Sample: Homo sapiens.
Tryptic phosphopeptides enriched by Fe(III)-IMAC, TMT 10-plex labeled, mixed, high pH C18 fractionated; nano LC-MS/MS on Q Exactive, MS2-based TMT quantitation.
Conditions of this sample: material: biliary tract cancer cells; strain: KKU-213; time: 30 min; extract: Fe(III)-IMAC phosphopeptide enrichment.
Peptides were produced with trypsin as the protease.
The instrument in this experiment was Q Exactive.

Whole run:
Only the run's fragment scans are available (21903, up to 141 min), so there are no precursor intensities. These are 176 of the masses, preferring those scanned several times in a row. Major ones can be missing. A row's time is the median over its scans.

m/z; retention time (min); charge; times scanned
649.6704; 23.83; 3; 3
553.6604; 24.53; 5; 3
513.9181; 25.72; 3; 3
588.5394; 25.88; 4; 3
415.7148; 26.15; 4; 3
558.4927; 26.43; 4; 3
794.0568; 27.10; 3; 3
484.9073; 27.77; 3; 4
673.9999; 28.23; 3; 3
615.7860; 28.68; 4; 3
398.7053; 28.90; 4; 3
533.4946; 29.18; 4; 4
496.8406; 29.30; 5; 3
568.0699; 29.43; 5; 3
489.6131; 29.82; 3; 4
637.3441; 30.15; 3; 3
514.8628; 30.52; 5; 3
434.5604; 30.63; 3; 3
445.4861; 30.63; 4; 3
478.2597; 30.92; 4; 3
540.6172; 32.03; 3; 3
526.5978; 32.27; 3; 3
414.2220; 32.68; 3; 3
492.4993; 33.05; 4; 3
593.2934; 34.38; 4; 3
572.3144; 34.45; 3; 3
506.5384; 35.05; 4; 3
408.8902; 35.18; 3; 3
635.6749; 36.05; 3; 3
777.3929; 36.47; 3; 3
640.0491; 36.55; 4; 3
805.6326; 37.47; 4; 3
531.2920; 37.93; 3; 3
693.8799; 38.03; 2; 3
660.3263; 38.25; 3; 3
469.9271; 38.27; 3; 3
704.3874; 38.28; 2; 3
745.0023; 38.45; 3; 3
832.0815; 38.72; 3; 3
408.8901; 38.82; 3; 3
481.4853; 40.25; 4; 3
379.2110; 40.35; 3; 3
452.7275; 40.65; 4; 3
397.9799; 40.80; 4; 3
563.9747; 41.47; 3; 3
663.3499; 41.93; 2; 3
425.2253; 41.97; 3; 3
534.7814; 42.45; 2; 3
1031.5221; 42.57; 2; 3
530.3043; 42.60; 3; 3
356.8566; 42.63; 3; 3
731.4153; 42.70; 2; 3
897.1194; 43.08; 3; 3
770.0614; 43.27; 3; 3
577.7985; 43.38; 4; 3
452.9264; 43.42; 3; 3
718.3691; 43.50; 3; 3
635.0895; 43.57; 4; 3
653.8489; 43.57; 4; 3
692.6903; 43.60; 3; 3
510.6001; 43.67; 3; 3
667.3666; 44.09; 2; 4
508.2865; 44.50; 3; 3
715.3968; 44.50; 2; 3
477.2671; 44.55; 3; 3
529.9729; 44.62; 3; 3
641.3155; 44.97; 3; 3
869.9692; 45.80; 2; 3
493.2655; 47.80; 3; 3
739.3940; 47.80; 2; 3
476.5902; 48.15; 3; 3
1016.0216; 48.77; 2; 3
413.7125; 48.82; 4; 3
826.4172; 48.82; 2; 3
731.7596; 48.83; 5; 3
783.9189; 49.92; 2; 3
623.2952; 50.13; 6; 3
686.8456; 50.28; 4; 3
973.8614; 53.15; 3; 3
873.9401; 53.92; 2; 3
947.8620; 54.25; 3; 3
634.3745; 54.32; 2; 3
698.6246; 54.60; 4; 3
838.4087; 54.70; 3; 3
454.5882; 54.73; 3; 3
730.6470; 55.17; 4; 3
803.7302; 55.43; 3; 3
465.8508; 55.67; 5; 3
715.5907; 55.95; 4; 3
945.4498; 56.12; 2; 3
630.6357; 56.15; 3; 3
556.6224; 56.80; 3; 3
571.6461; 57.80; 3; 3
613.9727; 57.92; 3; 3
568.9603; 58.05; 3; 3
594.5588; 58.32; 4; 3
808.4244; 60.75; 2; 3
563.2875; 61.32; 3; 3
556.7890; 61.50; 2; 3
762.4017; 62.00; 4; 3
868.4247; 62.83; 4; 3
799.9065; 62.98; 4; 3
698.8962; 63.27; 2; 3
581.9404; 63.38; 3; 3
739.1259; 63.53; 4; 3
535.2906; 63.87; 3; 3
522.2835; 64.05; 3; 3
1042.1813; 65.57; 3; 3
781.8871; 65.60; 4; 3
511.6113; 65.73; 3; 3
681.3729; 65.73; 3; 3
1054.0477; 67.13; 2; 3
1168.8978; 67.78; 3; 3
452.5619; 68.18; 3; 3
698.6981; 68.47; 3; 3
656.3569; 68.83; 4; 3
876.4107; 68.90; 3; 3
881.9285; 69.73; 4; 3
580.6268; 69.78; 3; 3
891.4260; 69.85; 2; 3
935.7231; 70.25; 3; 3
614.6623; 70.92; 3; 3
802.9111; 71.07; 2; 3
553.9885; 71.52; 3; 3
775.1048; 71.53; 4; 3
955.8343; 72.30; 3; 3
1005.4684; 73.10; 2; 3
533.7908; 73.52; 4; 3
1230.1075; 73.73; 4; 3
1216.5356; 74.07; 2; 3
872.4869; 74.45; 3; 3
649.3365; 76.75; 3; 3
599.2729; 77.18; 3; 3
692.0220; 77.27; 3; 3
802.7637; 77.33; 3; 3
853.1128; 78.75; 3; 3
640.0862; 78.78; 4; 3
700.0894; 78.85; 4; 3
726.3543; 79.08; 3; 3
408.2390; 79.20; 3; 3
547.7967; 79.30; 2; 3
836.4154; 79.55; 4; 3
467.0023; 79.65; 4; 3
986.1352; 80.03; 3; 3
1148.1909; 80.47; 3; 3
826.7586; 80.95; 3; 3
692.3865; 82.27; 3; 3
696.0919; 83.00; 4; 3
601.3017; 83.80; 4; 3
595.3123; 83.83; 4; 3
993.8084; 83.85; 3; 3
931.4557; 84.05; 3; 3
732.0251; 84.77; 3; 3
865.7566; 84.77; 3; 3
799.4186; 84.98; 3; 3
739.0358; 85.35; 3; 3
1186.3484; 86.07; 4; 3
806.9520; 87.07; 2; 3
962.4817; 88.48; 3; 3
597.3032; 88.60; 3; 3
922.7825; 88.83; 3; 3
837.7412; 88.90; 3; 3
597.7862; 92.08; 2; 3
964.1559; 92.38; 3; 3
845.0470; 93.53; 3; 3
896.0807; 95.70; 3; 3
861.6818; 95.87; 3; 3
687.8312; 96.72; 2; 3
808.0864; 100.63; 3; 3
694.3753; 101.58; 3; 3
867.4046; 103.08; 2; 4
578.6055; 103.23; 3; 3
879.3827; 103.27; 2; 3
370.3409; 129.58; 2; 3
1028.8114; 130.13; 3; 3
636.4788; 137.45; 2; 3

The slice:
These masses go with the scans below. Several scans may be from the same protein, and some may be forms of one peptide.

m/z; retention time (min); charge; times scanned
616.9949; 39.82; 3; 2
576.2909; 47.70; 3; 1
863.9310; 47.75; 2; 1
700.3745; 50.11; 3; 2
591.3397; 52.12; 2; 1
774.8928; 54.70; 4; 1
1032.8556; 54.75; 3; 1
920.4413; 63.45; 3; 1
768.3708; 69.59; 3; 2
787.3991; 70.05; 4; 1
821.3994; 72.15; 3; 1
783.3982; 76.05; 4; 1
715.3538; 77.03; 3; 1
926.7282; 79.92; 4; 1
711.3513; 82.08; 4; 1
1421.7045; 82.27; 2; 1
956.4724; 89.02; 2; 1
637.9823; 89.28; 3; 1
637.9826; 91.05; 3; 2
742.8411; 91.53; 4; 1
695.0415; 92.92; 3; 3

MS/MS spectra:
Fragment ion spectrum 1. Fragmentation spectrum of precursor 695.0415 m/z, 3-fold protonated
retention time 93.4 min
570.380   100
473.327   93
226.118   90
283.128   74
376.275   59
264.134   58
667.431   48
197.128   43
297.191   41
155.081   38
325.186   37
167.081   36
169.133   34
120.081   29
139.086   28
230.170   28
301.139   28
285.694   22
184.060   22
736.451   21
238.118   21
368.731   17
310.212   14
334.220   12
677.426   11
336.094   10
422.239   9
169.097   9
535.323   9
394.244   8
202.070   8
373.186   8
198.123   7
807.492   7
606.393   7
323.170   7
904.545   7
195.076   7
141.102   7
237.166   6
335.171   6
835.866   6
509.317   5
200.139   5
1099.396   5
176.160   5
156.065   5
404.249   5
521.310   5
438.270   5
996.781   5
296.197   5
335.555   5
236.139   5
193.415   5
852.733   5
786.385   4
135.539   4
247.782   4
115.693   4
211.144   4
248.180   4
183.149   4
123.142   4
Putative IDs:
  [TMT6plex]-LSMEDSK[TMT6plex]S[Phospho]PPPK[TMT6plex] | likely
  [TMT6plex]-LS[Phospho]MEDSK[TMT6plex]SPPPK[TMT6plex] | long shot
The site of the modification is ambiguous.
Source protein: Regulation of nuclear pre-mRNA domain-containing protein 1B (RPRD1B, Q9NQG5)
Annotated peaks, assuming the first:
  230.17 cleaved tag
  237.17 y2^2
  285.69 y3^2
  334.22 y4^2
  368.73 y5-H3PO4^2
  376.28 y1
  473.33 y2
  570.38 y3
  667.43 y4
  736.45 y5-H3PO4

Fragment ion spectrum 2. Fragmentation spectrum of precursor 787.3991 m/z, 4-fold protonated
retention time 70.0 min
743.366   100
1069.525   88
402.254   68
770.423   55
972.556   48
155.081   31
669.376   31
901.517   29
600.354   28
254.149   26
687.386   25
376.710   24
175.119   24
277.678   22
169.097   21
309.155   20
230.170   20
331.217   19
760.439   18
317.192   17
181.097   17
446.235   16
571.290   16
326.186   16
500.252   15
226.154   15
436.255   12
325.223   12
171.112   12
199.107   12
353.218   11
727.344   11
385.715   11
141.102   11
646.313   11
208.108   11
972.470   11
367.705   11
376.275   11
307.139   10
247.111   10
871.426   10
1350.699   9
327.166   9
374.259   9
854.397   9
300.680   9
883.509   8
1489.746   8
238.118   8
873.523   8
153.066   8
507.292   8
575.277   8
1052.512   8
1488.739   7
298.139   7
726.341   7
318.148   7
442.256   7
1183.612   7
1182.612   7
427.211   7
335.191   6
Putative IDs:
  [TMT6plex]-TAPTSTIAPGVVM[Oxidation]ASS[Phospho]PALPTQPAEEAAR | likely
  [TMT6plex]-TAPTSTIAPGVVM[Oxidation]AS[Phospho]SPALPTQPAEEAAR | long shot
The site of the modification is ambiguous.
Source protein: Cyclic AMP-responsive element-binding protein 1 (CREB1, P16220)
Annotated peaks, assuming the first:
  141.10 int(AP-CO)
  155.08 int(PG)
  169.10 int(AP)
  171.11 int(PT-CO)
  175.12 y1
  181.10 int(PT-H2O)
  199.11 int(PT)
  230.17 cleaved tag
  247.11 int(VM[Oxidation])
  254.15 int(PGV)
  298.14 int(PAE)
  309.16 int(PTQ-H2O)
  317.19 y3
  318.15 int(VM[Oxidation]A)
  327.17 int(PTQ)
  331.22 b1
  353.22 int(PGVV)
  374.26 a2
  402.25 b2
  427.21 y8-H2O^2
  446.24 y4
  500.25 int(PGVVM[Oxidation])
  571.29 int(PGVVM[Oxidation]A)
  575.28 y5
  600.35 b4
  646.31 y6
  669.38 b5-H2O
  687.39 b5
  726.34 y7-NH3
  743.37 y7
  770.42 b6-H2O
  854.40 y8-NH3
  871.43 y8
  873.52 a7
  883.51 b7-H2O
  901.52 b7
  972.47 y9
  972.56 b8
  1069.53 y10
  1182.61 y11
  1183.61 y11 iso1
  1350.70 y13

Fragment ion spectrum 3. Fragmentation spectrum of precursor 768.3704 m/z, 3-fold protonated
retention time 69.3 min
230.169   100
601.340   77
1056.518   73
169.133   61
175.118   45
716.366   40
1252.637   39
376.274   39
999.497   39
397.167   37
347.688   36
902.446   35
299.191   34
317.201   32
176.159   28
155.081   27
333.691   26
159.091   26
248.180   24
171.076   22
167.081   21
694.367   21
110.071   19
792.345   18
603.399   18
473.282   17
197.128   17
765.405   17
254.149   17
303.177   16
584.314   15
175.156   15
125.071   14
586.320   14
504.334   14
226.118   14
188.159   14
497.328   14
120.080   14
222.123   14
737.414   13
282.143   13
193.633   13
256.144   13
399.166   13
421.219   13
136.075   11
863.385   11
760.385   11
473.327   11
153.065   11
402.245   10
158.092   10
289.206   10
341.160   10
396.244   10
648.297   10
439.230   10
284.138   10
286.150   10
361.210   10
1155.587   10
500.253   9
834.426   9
Putative IDs:
  [TMT6plex]-S[Phospho]PPGSGASTPVGPWDQAVQR | very likely
  [TMT6plex]-SPPGS[Phospho]GASTPVGPWDQAVQR | long shot
The site of the modification is ambiguous.
Source protein: Protein phosphatase Slingshot homolog 3 (SSH3, Q8TE77)
Annotated peaks, assuming the first:
  155.08 int(PG)
  158.09 y1-NH3
  159.09 imm W
  169.13 int(PV-CO)
  175.12 y1
  197.13 int(PV)
  230.17 cleaved tag
  254.15 int(PVG)
  256.14 int(PW-CO)
  284.14 int(PW)
  286.15 y2-NH3
  303.18 y2
  341.16 int(GPW)
  396.24 b2-H3PO4
  397.17 b1
  399.17 int(PWD)
  402.25 y3
  473.28 y4
  500.25 y8^2
  584.31 y5-NH3
  601.34 y5
  648.30 b4
  694.37 b6-H3PO4
  716.37 y6
  765.41 b7-H3PO4
  792.35 b6
  863.39 b7
  902.45 y7
  999.50 y8
  1056.52 y9
  1155.59 y10
  1252.64 y11

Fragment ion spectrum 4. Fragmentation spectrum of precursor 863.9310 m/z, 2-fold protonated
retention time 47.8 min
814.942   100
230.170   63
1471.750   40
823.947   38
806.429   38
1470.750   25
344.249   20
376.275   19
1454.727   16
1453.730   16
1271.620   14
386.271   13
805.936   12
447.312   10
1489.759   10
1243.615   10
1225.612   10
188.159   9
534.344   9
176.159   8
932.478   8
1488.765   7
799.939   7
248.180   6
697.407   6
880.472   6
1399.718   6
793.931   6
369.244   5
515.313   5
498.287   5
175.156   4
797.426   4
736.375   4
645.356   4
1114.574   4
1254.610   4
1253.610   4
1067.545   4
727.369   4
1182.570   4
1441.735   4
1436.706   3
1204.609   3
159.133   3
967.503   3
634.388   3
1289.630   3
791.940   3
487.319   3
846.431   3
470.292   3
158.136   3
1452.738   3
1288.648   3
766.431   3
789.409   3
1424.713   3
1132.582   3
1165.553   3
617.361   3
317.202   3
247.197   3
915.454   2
Putative IDs:
  [TMT6plex]-REFSGGS[Phospho]YSAK[TMT6plex] | near certain
Source protein: Serine/threonine-protein kinase MRCK alpha (CDC42BPA, Q5VT25)
Annotated peaks:
  230.17 cleaved tag
  376.28 y1
  386.27 b1
  447.31 y2
  487.32 a2
  498.29 b2-NH3
  515.31 b2
  534.34 y3
  634.39 a3
  645.36 b3-NH3
  697.41 y4
  766.43 y5-H3PO4
  789.41 b5-NH3
  806.43 b5
  814.94 precursor-H3PO4^2
  846.43 b6-NH3
  880.47 y7-H3PO4
  932.48 b7-H3PO4
  967.50 y8-H3PO4
  1114.57 y9-H3PO4
  1182.57 b9-H3PO4
  1243.62 y10-H3PO4
  1253.61 b10-H3PO4
  1254.61 b10-H3PO4 iso1

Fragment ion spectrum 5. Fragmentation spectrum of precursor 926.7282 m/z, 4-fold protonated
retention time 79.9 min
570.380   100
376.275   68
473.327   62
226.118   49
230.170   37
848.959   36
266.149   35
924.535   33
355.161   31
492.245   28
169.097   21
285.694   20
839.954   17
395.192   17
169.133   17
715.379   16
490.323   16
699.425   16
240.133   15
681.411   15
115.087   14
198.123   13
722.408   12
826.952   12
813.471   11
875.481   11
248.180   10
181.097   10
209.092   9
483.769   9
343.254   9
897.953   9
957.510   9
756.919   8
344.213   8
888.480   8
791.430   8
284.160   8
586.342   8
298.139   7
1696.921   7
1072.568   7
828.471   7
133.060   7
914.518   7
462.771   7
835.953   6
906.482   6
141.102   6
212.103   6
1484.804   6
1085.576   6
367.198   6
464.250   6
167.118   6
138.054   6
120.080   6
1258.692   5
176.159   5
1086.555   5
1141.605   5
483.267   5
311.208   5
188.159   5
Putative IDs:
  [TMT6plex]-NLEELEEK[TMT6plex]S[Phospho]TT[Phospho]PPPAEPVSLPQEPPK[TMT6plex] | toss-up
  [TMT6plex]-NLEELEEK[TMT6plex]S[Phospho]T[Phospho]TPPPAEPVSLPQEPPK[TMT6plex] | long shot
  [TMT6plex]-NLEELEEK[TMT6plex]S[Phospho]TTPPPAEPVS[Phospho]LPQEPPK[TMT6plex] | long shot
  [TMT6plex]-NLEELEEK[TMT6plex]ST[Phospho]T[Phospho]PPPAEPVSLPQEPPK[TMT6plex] | long shot
The site of the modification is ambiguous.
Source protein: Ras GTPase-activating protein-binding protein 2 (G3BP2, Q9UN86)
Annotated peaks, assuming the first:
  141.10 int(PA-CO)
  169.10 int(PA)
  198.12 int(PQ-CO)
  226.12 int(PQ)
  230.17 cleaved tag
  266.15 int(PPA)
  284.16 int(PVS)
  285.69 y3^2
  298.14 int(PAE)
  344.21 b1
  355.16 int(PQE)
  376.28 y1
  395.19 int(PPAE)
  462.77 y6^2
  473.33 y2
  492.25 int(PPPAE)
  570.38 y3
  586.34 b3
  681.41 y4-H2O
  699.43 y4
  715.38 b4
  722.41 b8^2
  756.92 b9-H3PO4^2
  828.47 b5
  897.95 b11-H3PO4^2
  924.54 y6
  957.51 b6
  1086.56 b7

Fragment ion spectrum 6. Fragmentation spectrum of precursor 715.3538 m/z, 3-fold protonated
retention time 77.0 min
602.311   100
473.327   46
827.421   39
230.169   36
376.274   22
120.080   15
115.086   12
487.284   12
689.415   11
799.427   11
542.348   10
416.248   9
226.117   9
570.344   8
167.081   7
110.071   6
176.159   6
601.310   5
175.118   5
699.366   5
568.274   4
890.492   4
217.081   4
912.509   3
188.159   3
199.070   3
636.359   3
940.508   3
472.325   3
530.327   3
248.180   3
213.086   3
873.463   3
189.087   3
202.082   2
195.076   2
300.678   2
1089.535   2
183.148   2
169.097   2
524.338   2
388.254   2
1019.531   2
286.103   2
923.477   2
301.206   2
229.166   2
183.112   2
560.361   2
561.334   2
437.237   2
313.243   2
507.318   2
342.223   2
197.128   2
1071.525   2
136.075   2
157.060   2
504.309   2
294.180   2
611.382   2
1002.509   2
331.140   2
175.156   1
Putative IDs:
  [TMT6plex]-WADPQISESNFS[Phospho]PK[TMT6plex] | very likely
  [TMT6plex]-WADPQISES[Phospho]NFSPK[TMT6plex] | long shot
The site of the modification is ambiguous.
Source protein: ADP-ribose pyrophosphatase, mitochondrial (NUDT9, Q9BW91)
Annotated peaks, assuming the first:
  120.08 imm F
  189.09 int(SE-CO)
  199.07 int(SE-H2O)
  202.08 int(SN)
  213.09 int(DP)
  217.08 int(SE)
  226.12 int(PQ)
  230.17 cleaved tag
  376.27 y1
  388.25 a1
  416.25 b1
  473.33 y2
  487.28 b2
  542.35 y3-H3PO4
  602.31 b3
  689.42 y4-H3PO4
  699.37 b4
  799.43 a5
  827.42 b5
  890.49 y6-H3PO4
  912.51 a6
  923.48 b6-NH3
  940.51 b6
  1019.53 y7-H3PO4

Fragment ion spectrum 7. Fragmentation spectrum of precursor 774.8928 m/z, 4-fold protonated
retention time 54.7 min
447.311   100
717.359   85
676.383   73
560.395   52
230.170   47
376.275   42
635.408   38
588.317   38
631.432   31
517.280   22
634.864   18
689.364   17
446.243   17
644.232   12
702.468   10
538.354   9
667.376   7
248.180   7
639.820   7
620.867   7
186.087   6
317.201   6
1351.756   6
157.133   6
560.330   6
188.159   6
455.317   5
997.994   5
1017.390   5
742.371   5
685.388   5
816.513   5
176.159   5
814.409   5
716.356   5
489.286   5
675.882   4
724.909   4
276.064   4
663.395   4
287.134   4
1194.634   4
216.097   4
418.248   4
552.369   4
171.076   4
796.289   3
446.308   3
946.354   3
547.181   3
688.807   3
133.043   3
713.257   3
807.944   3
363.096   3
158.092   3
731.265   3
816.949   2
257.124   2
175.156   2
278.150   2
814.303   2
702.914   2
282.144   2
Putative IDs:
  [TMT6plex]-SEAAEPPK[TMT6plex]T[Phospho]PPSSC[Carbamidomethyl]DSTNAAIAK[TMT6plex] | very likely
Source protein: N-lysine methyltransferase KMT5A (KMT5A, Q9NQR1)
Annotated peaks:
  133.04 imm C(cam)
  158.09 int(NA-CO)
  186.09 int(NA)
  216.10 int(TN)
  230.17 cleaved tag
  257.12 int(NAA)
  276.06 int(C[Carbamidomethyl]D)
  282.14 int(PPS)
  287.13 int(TNA)
  317.20 b1
  363.10 int(SC[Carbamidomethyl]D)
  376.28 y1
  418.25 a2
  446.24 b2
  447.31 y2
  455.32 int(PK[TMT6plex])
  489.29 a3
  517.28 b3
  547.18 int(PSSC[Carbamidomethyl]D)
  552.37 int(PPK[TMT6plex])
  560.40 y3
  588.32 b4
  631.43 y4
  634.86 b8^2
  644.23 int(PPSSC[Carbamidomethyl]D)
  676.38 b9-H3PO4^2
  689.36 a5
  702.47 y5
  717.36 b5
  724.91 b10-H3PO4^2
  814.41 b6
  816.51 y6
  816.95 b12-H3PO4^2
  997.99 b15-H3PO4^2
  1351.76 b9-H3PO4

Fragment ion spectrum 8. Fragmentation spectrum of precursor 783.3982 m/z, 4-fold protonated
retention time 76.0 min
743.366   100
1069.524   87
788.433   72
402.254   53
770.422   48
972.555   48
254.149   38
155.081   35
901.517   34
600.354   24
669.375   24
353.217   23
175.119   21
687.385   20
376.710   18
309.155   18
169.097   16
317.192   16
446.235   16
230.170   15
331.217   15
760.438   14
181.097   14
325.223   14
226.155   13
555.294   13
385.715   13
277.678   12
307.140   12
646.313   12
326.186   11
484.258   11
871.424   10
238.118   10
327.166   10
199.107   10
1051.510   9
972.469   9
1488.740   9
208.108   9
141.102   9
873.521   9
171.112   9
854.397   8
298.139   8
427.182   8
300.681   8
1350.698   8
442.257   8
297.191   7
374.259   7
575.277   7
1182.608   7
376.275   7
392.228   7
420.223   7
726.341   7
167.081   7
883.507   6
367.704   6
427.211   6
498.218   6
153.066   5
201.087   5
Putative IDs:
  [TMT6plex]-TAPTSTIAPGVVMASS[Phospho]PALPTQPAEEAAR | likely
  [TMT6plex]-TAPTSTIAPGVVMAS[Phospho]SPALPTQPAEEAAR | long shot
The site of the modification is ambiguous.
Source protein: Cyclic AMP-responsive element-binding protein 1 (CREB1, P16220)
Annotated peaks, assuming the first:
  141.10 int(AP-CO)
  155.08 int(PG)
  169.10 int(AP)
  171.11 int(PT-CO)
  175.12 y1
  181.10 int(PT-H2O)
  199.11 int(PT)
  201.09 int(AE)
  230.17 cleaved tag
  254.15 int(PGV)
  298.14 int(PAE)
  309.16 int(PTQ-H2O)
  317.19 y3
  327.17 int(PTQ)
  331.22 b1
  353.22 int(PGVV)
  374.26 a2
  402.25 b2
  427.18 int(PAEE)
  427.21 y8-H2O^2
  446.24 y4
  484.26 int(PGVVM)
  498.22 int(PAEEA)
  555.29 int(PGVVMA)
  575.28 y5
  600.35 b4
  646.31 y6
  669.38 b5-H2O
  687.39 b5
  726.34 y7-NH3
  743.37 y7
  760.44 a6
  770.42 b6-H2O
  788.43 b6
  854.40 y8-NH3
  871.42 y8
  873.52 a7
  883.51 b7-H2O
  901.52 b7
  972.47 y9
  972.56 b8
  1051.51 y10-H2O
  1069.52 y10
  1182.61 y11
  1350.70 y13

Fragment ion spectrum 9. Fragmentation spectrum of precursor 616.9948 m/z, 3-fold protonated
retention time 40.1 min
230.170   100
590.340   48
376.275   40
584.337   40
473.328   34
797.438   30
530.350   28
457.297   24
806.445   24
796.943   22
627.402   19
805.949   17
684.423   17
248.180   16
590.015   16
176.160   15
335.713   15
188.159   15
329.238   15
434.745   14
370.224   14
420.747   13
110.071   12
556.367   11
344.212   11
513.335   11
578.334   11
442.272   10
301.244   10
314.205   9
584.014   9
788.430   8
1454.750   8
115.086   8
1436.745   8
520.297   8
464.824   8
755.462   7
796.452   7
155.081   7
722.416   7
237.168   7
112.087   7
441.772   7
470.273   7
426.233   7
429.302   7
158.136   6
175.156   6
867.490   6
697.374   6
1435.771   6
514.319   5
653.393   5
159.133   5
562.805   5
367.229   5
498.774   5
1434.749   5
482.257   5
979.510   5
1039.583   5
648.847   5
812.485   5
Putative IDs:
  [TMT6plex]-VQGRS[Phospho]EAGAGPGPK[TMT6plex] | near certain
Source protein: Immortalization up-regulated protein (IMUP, Q9GZP8)
Annotated peaks:
  112.09 imm R-NH3
  230.17 cleaved tag
  237.17 y2^2
  301.24 a1
  314.21 y4^2
  329.24 b1
  335.71 b4^2
  370.22 b5-H3PO4^2
  376.28 y1
  429.30 a2
  434.75 b6-H3PO4^2
  457.30 b2
  473.33 y2
  498.77 b8-H3PO4^2
  514.32 b3
  530.35 y3
  562.81 b10-H3PO4^2
  584.34 precursor-H3PO4^3
  627.40 y4
  653.39 b4-NH3
  684.42 y5
  755.46 y6
  812.49 y7

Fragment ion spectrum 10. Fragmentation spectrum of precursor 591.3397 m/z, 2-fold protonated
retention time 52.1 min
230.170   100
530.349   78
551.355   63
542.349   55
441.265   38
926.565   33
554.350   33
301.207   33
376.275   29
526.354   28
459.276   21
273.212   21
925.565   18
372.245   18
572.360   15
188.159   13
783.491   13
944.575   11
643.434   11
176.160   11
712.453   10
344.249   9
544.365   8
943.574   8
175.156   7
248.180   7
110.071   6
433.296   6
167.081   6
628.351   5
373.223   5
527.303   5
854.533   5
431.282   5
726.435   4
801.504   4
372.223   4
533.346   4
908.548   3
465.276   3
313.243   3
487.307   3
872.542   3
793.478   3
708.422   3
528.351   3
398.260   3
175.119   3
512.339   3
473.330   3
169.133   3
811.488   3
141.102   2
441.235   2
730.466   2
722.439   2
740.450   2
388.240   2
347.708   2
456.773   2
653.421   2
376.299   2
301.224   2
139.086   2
Putative IDs:
  [TMT6plex]-AAS[Phospho]LPGK[TMT6plex] | near certain
Source protein: Transmembrane protein 131 (TMEM131, Q92545)
Annotated peaks:
  230.17 cleaved tag
  273.21 a1
  301.21 b1
  344.25 a2
  372.25 b2
  376.28 y1
  433.30 y2
  441.24 y6^2
  441.27 b3-H3PO4
  512.34 y3-H2O
  530.35 y3
  542.35 precursor-H3PO4^2
  554.35 b4-H3PO4
  643.43 y4
  708.42 b6-H3PO4
  712.45 y5-H3PO4
  783.49 y6-H3PO4

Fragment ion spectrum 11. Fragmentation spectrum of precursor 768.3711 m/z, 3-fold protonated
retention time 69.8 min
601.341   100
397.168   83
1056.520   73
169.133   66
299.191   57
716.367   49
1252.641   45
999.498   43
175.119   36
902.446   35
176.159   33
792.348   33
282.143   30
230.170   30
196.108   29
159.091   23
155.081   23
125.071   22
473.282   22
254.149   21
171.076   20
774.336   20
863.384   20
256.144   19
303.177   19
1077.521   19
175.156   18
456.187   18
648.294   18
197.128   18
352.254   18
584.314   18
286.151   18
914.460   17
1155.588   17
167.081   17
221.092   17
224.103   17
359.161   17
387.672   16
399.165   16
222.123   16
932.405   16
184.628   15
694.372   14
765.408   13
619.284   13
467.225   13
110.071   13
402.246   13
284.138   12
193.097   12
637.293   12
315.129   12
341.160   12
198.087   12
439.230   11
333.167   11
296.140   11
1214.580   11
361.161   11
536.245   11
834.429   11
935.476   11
Same precursor as scan 3. Recurring here: scan 3's y4, y5, y6, y7, y8, y9, y10 and y11.
Putative IDs:
  [TMT6plex]-S[Phospho]PPGSGASTPVGPWDQAVQR | near certain
Source protein: Protein phosphatase Slingshot homolog 3 (SSH3, Q8TE77)
Annotated peaks:
  155.08 int(PG)
  159.09 imm W
  169.13 int(PV-CO)
  175.12 y1
  197.13 int(PV)
  230.17 cleaved tag
  254.15 int(PVG)
  256.14 int(PW-CO)
  284.14 int(PW)
  286.15 y2-NH3
  303.18 y2
  315.13 int(DQA)
  341.16 int(GPW)
  397.17 b1
  399.17 int(PWD)
  402.25 y3
  456.19 int(GPWD)
  467.23 int(PPGSGA)
  473.28 y4
  584.31 y5-NH3
  601.34 y5
  648.29 b4
  694.37 b6-H3PO4
  716.37 y6
  765.41 b7-H3PO4
  774.34 b6-H2O
  792.35 b6
  863.38 b7
  902.45 y7
  932.41 b8-H2O
  999.50 y8
  1056.52 y9
  1155.59 y10
  1252.64 y11

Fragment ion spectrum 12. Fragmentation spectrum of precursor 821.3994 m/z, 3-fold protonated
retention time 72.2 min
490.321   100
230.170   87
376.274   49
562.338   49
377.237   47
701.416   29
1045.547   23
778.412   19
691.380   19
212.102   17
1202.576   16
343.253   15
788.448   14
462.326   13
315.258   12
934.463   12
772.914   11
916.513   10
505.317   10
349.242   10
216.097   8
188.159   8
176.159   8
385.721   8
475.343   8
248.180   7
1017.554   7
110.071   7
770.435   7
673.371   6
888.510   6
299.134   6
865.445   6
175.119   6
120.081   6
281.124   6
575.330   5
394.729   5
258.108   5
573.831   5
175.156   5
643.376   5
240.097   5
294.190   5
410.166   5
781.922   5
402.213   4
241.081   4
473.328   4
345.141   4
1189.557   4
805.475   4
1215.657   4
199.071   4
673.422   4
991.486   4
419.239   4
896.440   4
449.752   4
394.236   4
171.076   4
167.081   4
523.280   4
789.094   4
Putative IDs:
  [TMT6plex]-FLPNSQELGNTS[Phospho]SSEGEK[TMT6plex] | likely
  [TMT6plex]-FLPNSQELGNT[Phospho]SSSEGEK[TMT6plex] | long shot
The site of the modification is ambiguous.
Source protein: Transmembrane protein 131 (TMEM131, Q92545)
Annotated peaks, assuming the first:
  120.08 imm F
  212.10 int(PN)
  216.10 int(SQ)
  230.17 cleaved tag
  240.10 int(QE-H2O)
  258.11 int(QE)
  281.12 int(PNS-H2O)
  299.13 int(PNS)
  345.14 int(SQE)
  349.24 a1
  376.27 y1
  377.24 b1
  462.33 a2
  490.32 b2
  505.32 y2
  562.34 y3
  673.37 y4-H2O
  673.42 a4
  691.38 y4
  701.42 b4
  770.44 b5-H2O
  778.41 y5
  788.45 b5
  865.45 y6
  888.51 a6
  916.51 b6
  934.46 y7-H3PO4
  1017.55 a7
  1045.55 b7
  1215.66 b9

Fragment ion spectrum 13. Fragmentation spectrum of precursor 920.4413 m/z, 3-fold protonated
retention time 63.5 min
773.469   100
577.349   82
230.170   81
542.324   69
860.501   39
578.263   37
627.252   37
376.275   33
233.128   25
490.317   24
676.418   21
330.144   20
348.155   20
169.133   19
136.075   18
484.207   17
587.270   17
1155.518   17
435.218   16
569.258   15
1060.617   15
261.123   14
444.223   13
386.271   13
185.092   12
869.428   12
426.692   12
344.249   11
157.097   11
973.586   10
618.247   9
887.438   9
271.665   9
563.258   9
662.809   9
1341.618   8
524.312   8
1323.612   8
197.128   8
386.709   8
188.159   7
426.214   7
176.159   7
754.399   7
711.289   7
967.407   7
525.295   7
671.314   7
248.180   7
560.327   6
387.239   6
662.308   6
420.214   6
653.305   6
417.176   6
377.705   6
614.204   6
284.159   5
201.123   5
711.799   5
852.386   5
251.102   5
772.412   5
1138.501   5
Putative IDs:
  [TMT6plex]-RSS[Phospho]PDDGNDVSPYSLSPVSNK[TMT6plex] | likely
  [TMT6plex]-RS[Phospho]SPDDGNDVSPYSLSPVSNK[TMT6plex] | long shot
The site of the modification is ambiguous.
Source protein: Fizzy-related protein homolog (FZR1, Q9UM11)
Annotated peaks, assuming the first:
  136.08 imm Y
  157.10 int(SP-CO)
  169.13 int(PV-CO)
  185.09 int(SP)
  197.13 int(PV)
  201.12 int(SL)
  230.17 cleaved tag
  233.13 int(PY-CO)
  251.10 int(YS)
  261.12 int(PY)
  271.67 b3-H3PO4^2
  284.16 int(VSP)
  330.14 int(SPY-H2O)
  348.16 int(SPY)
  376.28 y1
  377.71 b5-H3PO4^2
  386.27 b1
  387.24 y5^2
  426.69 b5^2
  435.22 b6-H3PO4^2
  484.21 b6^2
  490.32 y2
  542.32 b3-H3PO4
  560.33 y3-NH3
  577.35 y3
  578.26 b9-H3PO4^2
  614.20 int(PDDGND)
  618.25 b9-H2O^2
  627.25 b9^2
  671.31 b11-H3PO4^2
  676.42 y4
  754.40 b5-H3PO4
  773.47 y5
  852.39 b5
  860.50 y6
  869.43 b6-H3PO4
  967.41 b6
  973.59 y7
  1060.62 y8
  1155.52 b9-H3PO4
  1341.62 b11-H3PO4

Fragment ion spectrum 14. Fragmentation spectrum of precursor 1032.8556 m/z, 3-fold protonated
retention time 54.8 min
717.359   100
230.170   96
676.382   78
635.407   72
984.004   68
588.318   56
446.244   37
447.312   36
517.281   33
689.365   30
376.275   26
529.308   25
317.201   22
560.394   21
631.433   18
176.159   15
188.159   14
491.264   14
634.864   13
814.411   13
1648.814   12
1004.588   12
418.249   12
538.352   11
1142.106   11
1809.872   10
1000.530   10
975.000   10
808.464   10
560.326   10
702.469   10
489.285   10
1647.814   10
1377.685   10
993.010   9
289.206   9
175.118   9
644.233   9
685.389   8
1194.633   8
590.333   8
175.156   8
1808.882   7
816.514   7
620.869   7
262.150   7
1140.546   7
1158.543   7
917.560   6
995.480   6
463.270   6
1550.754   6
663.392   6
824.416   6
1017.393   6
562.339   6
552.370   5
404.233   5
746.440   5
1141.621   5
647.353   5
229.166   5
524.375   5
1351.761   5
The same neutral mass as scan 7, in a different charge state and at about the same time. The peaks in common include that scan's b6, b8^2, y1, y2, y3, y4, y5 and y6.
Putative IDs:
  [TMT6plex]-SEAAEPPK[TMT6plex]T[Phospho]PPSSC[Carbamidomethyl]DSTNAAIAK[TMT6plex] | near certain
Source protein: N-lysine methyltransferase KMT5A (KMT5A, Q9NQR1)
Annotated peaks:
  230.17 cleaved tag
  289.21 a1
  317.20 b1
  376.28 y1
  418.25 a2
  446.24 b2
  447.31 y2
  489.29 a3
  517.28 b3
  552.37 int(PPK[TMT6plex])
  560.33 a4
  560.39 y3
  588.32 b4
  631.43 y4
  634.86 b8^2
  644.23 int(PPSSC[Carbamidomethyl]D)
  676.38 b9-H3PO4^2
  689.37 a5
  702.47 y5
  717.36 b5
  814.41 b6
  816.51 y6
  824.42 y14^2
  917.56 y7
  1004.59 y8
  1141.62 y18-H3PO4^2
  1351.76 b9-H3PO4
  1550.75 y13
  1647.81 y14
  1648.81 y14 iso1

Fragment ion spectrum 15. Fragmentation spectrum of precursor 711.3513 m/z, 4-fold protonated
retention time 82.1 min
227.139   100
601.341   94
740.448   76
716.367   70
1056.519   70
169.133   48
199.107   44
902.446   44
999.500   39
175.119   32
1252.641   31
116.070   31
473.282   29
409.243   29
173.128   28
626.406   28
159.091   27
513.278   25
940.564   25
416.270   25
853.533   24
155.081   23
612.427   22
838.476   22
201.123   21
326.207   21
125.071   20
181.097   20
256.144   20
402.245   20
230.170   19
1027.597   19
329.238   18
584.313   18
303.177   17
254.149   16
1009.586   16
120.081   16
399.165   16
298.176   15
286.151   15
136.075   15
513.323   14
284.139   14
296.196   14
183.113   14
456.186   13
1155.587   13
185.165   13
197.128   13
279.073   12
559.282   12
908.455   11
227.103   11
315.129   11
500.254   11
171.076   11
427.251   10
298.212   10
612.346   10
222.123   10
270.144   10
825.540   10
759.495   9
Compared with scan 11, this peptide measures about 539.28 Da heavier. Recurring here: that scan's y4, y5, y6, y7, y8, y9, y10 and y11.
Putative IDs:
  [Acetyl]-ALVTVSRS[Phospho]PPGSGASTPVGPWDQAVQR | likely
  [Acetyl]-ALVTVS[Phospho]RSPPGSGASTPVGPWDQAVQR | long shot
The site of the modification is ambiguous.
Source protein: Protein phosphatase Slingshot homolog 3 (SSH3, Q8TE77)
Annotated peaks, assuming the first:
  155.08 int(PG)
  159.09 imm W
  169.13 int(PV-CO)
  173.13 int(VT-CO)
  175.12 y1
  181.10 int(TP-H2O)
  183.11 int(VT-H2O)
  197.13 int(PV)
  199.11 int(TP)
  201.12 int(VT)
  227.14 b2
  254.15 int(PVG)
  256.14 int(PW-CO)
  284.14 int(PW)
  286.15 y2-NH3
  298.18 int(TPV)
  298.21 a3
  303.18 y2
  315.13 int(DQA)
  326.21 b3
  399.17 int(PWD)
  402.25 y3
  409.24 b4-H2O
  427.25 b4
  456.19 int(GPWD)
  473.28 y4
  500.25 y8^2
  584.31 y5-NH3
  601.34 y5
  716.37 y6
  838.48 b8-H3PO4
  902.45 y7
  999.50 y8
  1056.52 y9
  1155.59 y10
  1252.64 y11

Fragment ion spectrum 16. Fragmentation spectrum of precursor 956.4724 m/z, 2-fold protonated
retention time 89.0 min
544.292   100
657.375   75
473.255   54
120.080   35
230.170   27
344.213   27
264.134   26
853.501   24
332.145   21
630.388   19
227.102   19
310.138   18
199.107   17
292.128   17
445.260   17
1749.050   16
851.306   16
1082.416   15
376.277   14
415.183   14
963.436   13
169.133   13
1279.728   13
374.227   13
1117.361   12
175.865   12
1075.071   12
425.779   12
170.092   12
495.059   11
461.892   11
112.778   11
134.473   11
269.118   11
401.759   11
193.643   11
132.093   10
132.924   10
Putative IDs:
  [TMT6plex]-NEALPVTLGFQT[Phospho]PES | very likely
Source protein: Cytoskeleton-associated protein 2-like (CKAP2L, Q8IYA6)
Annotated peaks:
  120.08 imm F
  199.11 int(PE-CO)
  227.10 int(PE)
  230.17 cleaved tag
  332.15 y3
  344.21 b1
  415.18 y4-H3PO4
  445.26 a2
  473.26 b2
  544.29 b3
  657.38 b4
  853.50 b6

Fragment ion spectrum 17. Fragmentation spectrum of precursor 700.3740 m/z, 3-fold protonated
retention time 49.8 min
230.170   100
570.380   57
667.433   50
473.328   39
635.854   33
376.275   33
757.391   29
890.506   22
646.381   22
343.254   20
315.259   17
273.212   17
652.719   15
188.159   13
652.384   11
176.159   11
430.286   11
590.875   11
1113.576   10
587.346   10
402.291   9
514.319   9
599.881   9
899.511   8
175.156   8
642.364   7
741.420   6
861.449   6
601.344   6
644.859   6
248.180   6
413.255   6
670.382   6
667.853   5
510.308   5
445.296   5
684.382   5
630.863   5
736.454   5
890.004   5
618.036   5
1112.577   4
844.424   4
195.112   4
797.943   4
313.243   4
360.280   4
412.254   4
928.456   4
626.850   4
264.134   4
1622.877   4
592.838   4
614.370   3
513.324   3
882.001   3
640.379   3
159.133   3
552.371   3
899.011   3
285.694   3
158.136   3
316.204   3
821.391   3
Putative IDs:
  [TMT6plex]-LSM[Oxidation]EDSK[TMT6plex]S[Phospho]PPPK[TMT6plex] | very likely
  [TMT6plex]-LSM[Oxidation]EDS[Phospho]K[TMT6plex]SPPPK[TMT6plex] | long shot
The site of the modification is ambiguous.
Source protein: Regulation of nuclear pre-mRNA domain-containing protein 1B (RPRD1B, Q9NQG5)
Annotated peaks, assuming the first:
  230.17 cleaved tag
  285.69 y3^2
  315.26 a1
  343.25 b1
  376.28 y1
  402.29 a2
  430.29 b2
  473.33 y2
  513.32 b3-CH4SO
  552.37 y3-H2O
  570.38 y3
  587.35 y6-H2O^2
  590.88 y7-H3PO4^2
  630.86 y7-H2O^2
  642.36 b4-CH4SO
  667.43 y4
  667.85 b8-H3PO4^2
  736.45 y5-H3PO4
  757.39 b5-CH4SO
  821.39 b5
  844.42 b6-CH4SO

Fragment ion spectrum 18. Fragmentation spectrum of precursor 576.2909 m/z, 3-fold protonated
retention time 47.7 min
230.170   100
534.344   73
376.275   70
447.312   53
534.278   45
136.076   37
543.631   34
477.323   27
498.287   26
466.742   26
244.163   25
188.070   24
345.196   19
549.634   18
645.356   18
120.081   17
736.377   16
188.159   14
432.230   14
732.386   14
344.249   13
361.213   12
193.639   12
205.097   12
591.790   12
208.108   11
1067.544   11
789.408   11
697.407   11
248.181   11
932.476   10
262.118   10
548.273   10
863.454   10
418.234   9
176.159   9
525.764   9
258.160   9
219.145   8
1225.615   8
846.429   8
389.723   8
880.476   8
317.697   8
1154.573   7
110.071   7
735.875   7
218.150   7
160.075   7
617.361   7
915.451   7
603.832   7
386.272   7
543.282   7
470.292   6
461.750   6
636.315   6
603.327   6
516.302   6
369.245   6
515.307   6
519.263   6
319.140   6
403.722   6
Same neutral mass as scan 4, in a different charge state and at about the same time. Recurring here: that scan's b1, y1, y2, y3 and y4.
Putative IDs:
  [TMT6plex]-REFSGGS[Phospho]YSAK[TMT6plex] | near certain
Source protein: Serine/threonine-protein kinase MRCK alpha (CDC42BPA, Q5VT25)
Annotated peaks:
  120.08 imm F
  136.08 imm Y
  193.64 b1^2
  230.17 cleaved tag
  258.16 b2^2
  376.28 y1
  386.27 b1
  403.72 b5^2
  432.23 b6^2
  447.31 y2
  466.74 b7-H3PO4^2
  498.29 b2-NH3
  534.34 y3
  543.63 precursor-H3PO4^3
  548.27 b8-H3PO4^2
  591.79 b9-H3PO4^2
  645.36 b3-NH3
  697.41 y4
  732.39 b4-NH3
  789.41 b5-NH3
  846.43 b6-NH3
  863.45 b6
  880.48 y7-H3PO4
  932.48 b7-H3PO4

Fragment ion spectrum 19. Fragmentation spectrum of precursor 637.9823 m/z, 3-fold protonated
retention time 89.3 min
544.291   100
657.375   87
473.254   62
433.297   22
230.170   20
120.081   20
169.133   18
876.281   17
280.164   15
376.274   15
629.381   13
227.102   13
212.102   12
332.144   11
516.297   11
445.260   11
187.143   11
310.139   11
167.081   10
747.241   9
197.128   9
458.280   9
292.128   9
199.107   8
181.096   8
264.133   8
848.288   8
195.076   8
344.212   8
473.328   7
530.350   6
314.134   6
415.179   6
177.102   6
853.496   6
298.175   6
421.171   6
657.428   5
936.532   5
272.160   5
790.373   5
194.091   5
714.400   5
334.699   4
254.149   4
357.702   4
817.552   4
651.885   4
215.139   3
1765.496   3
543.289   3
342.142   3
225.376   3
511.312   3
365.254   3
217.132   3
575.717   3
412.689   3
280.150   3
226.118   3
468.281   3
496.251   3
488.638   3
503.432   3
Same neutral mass as scan 16, in a different charge state and at about the same time. The peaks in common include that scan's b1, b2, b3, b4, b6 and y3.
Putative IDs:
  [TMT6plex]-NEALPVTLGFQT[Phospho]PES | very likely
  [TMT6plex]-NEALPVT[Phospho]LGFQTPES | long shot
The site of the modification is ambiguous.
Source protein: Cytoskeleton-associated protein 2-like (CKAP2L, Q8IYA6)
Annotated peaks, assuming the first:
  120.08 imm F
  169.13 int(PV-CO)
  187.14 int(TL-CO)
  197.13 int(PV)
  199.11 int(PE-CO)
  215.14 int(TL)
  227.10 int(PE)
  230.17 cleaved tag
  254.15 int(TLG-H2O)
  272.16 int(TLG)
  280.16 int(PVT-H2O)
  298.18 int(PVT)
  314.13 y3-H2O
  332.14 y3
  344.21 b1
  415.18 y4-H3PO4
  445.26 a2
  468.28 int(PVTLG)
  473.25 b2
  516.30 a3
  544.29 b3
  629.38 a4
  657.38 b4
  853.50 b6
  936.53 b7-H2O

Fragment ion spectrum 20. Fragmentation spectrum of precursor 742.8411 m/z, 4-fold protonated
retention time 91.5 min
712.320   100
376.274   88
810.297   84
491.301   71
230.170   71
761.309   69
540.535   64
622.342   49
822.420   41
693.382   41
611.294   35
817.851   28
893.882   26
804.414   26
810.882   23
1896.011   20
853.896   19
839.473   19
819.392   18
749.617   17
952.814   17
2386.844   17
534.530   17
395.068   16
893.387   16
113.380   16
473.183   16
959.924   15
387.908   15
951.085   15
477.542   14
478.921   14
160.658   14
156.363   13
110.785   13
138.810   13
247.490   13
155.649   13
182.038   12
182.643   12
Putative IDs:
  [TMT6plex]-ASSARHS[Phospho]S[Phospho]EDSDITSLIEAMDK[TMT6plex] | long shot
  [TMT6plex]-ASSARHSS[Phospho]EDS[Phospho]DITSLIEAMDK[TMT6plex] | long shot
  [TMT6plex]-ASSARHS[Phospho]SEDS[Phospho]DITSLIEAMDK[TMT6plex] | long shot
  [TMT6plex]-AS[Phospho]SARHS[Phospho]SEDSDITSLIEAMDK[TMT6plex] | long shot
The site of the modification is ambiguous.
Source protein: Transmembrane protein 131 (TMEM131, Q92545), if the peptide is right
Annotated peaks, assuming the first:
  230.17 cleaved tag
  376.27 y1
  473.18 b10^3
  491.30 y2
  540.54 b12^3
  622.34 y3
  693.38 y4
  761.31 b12-H3PO4^2
  804.41 y5-H2O
  810.30 b12^2
  817.85 b13-H3PO4^2
  822.42 y5
  839.47 b6

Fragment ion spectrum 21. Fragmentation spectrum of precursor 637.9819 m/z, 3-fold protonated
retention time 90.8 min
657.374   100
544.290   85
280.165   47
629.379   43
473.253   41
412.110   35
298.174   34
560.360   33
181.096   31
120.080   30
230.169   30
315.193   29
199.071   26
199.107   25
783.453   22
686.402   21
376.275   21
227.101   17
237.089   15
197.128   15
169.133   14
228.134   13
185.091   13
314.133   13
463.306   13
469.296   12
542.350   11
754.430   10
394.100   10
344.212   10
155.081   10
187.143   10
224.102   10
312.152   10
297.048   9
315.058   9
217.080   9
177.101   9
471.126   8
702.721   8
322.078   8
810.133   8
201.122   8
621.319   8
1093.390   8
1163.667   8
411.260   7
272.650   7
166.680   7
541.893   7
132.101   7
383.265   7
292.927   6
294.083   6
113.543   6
The same precursor as scan 19, but 2 min later. A modification may sit on another residue here, which would move the fragments between the two sites. The peaks in common include scan 19's b1, b2, b3 and b4.
Putative IDs:
  [TMT6plex]-NEALPVTLGFQTPES[Phospho] | near certain
Source protein: Cytoskeleton-associated protein 2-like (CKAP2L, Q8IYA6)
Annotated peaks:
  120.08 imm F
  217.08 y2-H3PO4
  230.17 cleaved tag
  280.17 int(PVT-H2O)
  297.05 y2-H2O
  298.17 int(PVT)
  314.13 y3-H3PO4
  315.06 y2
  344.21 b1
  394.10 y3-H2O
  411.26 int(LPVT)
  412.11 y3
  473.25 b2
  544.29 b3
  629.38 a4
  657.37 b4
  754.43 b5

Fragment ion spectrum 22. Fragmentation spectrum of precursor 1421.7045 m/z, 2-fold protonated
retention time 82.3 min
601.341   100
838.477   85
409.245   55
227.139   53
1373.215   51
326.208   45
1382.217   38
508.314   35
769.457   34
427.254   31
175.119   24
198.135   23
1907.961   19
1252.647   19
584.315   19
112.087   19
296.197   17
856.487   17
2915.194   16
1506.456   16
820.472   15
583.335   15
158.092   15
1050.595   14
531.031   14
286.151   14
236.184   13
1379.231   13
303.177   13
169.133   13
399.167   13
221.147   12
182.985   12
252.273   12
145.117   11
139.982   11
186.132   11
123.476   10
Against scan 11, the neutral mass is about 539.30 Da heavier. The peaks in common include scan 11's y1, y2, y5 and y11.
Putative IDs:
  [Acetyl]-ALVTVSRSPPGSGAST[Phospho]PVGPWDQAVQR | toss-up
  [Acetyl]-ALVTVSRSPPGSGAS[Phospho]TPVGPWDQAVQR | long shot
  [Acetyl]-ALVTVSRSPPGS[Phospho]GASTPVGPWDQAVQR | long shot
The site of the modification is ambiguous.
Source protein: Protein phosphatase Slingshot homolog 3 (SSH3, Q8TE77)
Annotated peaks, assuming the first:
  112.09 imm R-NH3
  158.09 y1-NH3
  175.12 y1
  227.14 b2
  286.15 y2-NH3
  303.18 y2
  326.21 b3
  399.17 int(PWD)
  409.25 b4-H2O
  427.25 b4
  508.31 b5-H2O
  584.32 y5-NH3
  601.34 y5
  769.46 b7
  838.48 b8-H2O
  856.49 b8
  1050.60 b10
  1252.65 y11

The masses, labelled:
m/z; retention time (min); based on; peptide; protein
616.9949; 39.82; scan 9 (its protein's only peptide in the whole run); [TMT6plex]-VQGRS[Phospho]EAGAGPGPK[TMT6plex]; IMUP (rests on one peptide)
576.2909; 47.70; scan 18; [TMT6plex]-REFSGGS[Phospho]YSAK[TMT6plex]; CDC42BPA
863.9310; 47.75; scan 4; [TMT6plex]-REFSGGS[Phospho]YSAK[TMT6plex]; CDC42BPA
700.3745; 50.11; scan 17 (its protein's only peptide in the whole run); [TMT6plex]-LSM[Oxidation]EDSK[TMT6plex]S[Phospho]PPPK[TMT6plex] (site uncertain); RPRD1B (rests on one peptide)
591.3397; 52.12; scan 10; [TMT6plex]-AAS[Phospho]LPGK[TMT6plex]; TMEM131
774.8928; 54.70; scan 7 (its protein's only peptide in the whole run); [TMT6plex]-SEAAEPPK[TMT6plex]T[Phospho]PPSSC[Carbamidomethyl]DSTNAAIAK[TMT6plex]; KMT5A (rests on one peptide)
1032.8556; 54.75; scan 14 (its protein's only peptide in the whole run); [TMT6plex]-SEAAEPPK[TMT6plex]T[Phospho]PPSSC[Carbamidomethyl]DSTNAAIAK[TMT6plex]; KMT5A (rests on one peptide)
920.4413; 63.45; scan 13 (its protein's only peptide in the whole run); [TMT6plex]-RSS[Phospho]PDDGNDVSPYSLSPVSNK[TMT6plex] (site uncertain); FZR1 (rests on one peptide)
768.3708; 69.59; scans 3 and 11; [TMT6plex]-S[Phospho]PPGSGASTPVGPWDQAVQR; SSH3
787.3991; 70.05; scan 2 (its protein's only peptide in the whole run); [TMT6plex]-TAPTSTIAPGVVM[Oxidation]ASS[Phospho]PALPTQPAEEAAR (site uncertain); CREB1 (rests on one peptide)
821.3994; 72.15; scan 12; [TMT6plex]-FLPNSQELGNTS[Phospho]SSEGEK[TMT6plex] (site uncertain); TMEM131
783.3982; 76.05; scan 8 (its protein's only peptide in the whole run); [TMT6plex]-TAPTSTIAPGVVMASS[Phospho]PALPTQPAEEAAR (site uncertain); CREB1 (rests on one peptide)
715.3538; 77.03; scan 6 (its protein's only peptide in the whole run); [TMT6plex]-WADPQISESNFS[Phospho]PK[TMT6plex] (site uncertain); NUDT9 (rests on one peptide)
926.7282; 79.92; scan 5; [TMT6plex]-NLEELEEK[TMT6plex]S[Phospho]TT[Phospho]PPPAEPVSLPQEPPK[TMT6plex] (site uncertain); G3BP2
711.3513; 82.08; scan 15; [Acetyl]-ALVTVSRS[Phospho]PPGSGASTPVGPWDQAVQR (site uncertain); SSH3
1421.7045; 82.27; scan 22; [Acetyl]-ALVTVSRSPPGSGAST[Phospho]PVGPWDQAVQR (site uncertain); SSH3
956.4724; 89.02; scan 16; [TMT6plex]-NEALPVTLGFQT[Phospho]PES; CKAP2L
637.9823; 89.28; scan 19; [TMT6plex]-NEALPVTLGFQT[Phospho]PES (site uncertain); CKAP2L
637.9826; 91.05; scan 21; [TMT6plex]-NEALPVTLGFQTPES[Phospho]; CKAP2L
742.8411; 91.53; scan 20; [TMT6plex]-ASSARHS[Phospho]S[Phospho]EDSDITSLIEAMDK[TMT6plex] (only a guess); TMEM131, if the peptide is right
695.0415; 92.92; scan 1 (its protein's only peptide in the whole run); [TMT6plex]-LSMEDSK[TMT6plex]S[Phospho]PPPK[TMT6plex] (site uncertain); RPRD1B (rests on one peptide)

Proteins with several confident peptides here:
- Scans 3, 11, 15 and 22: 2 peptides of Protein phosphatase Slingshot homolog 3 (SSH3, Q8TE77). These scans cover residues 2-28 of its 659 residues.
- Scans 10 and 12: 2 peptides of Transmembrane protein 131 (TMEM131, Q92545). These scans cover residues 1540-1557 and 1647-1653 of its 1883 residues. Scan 20 may belong here too.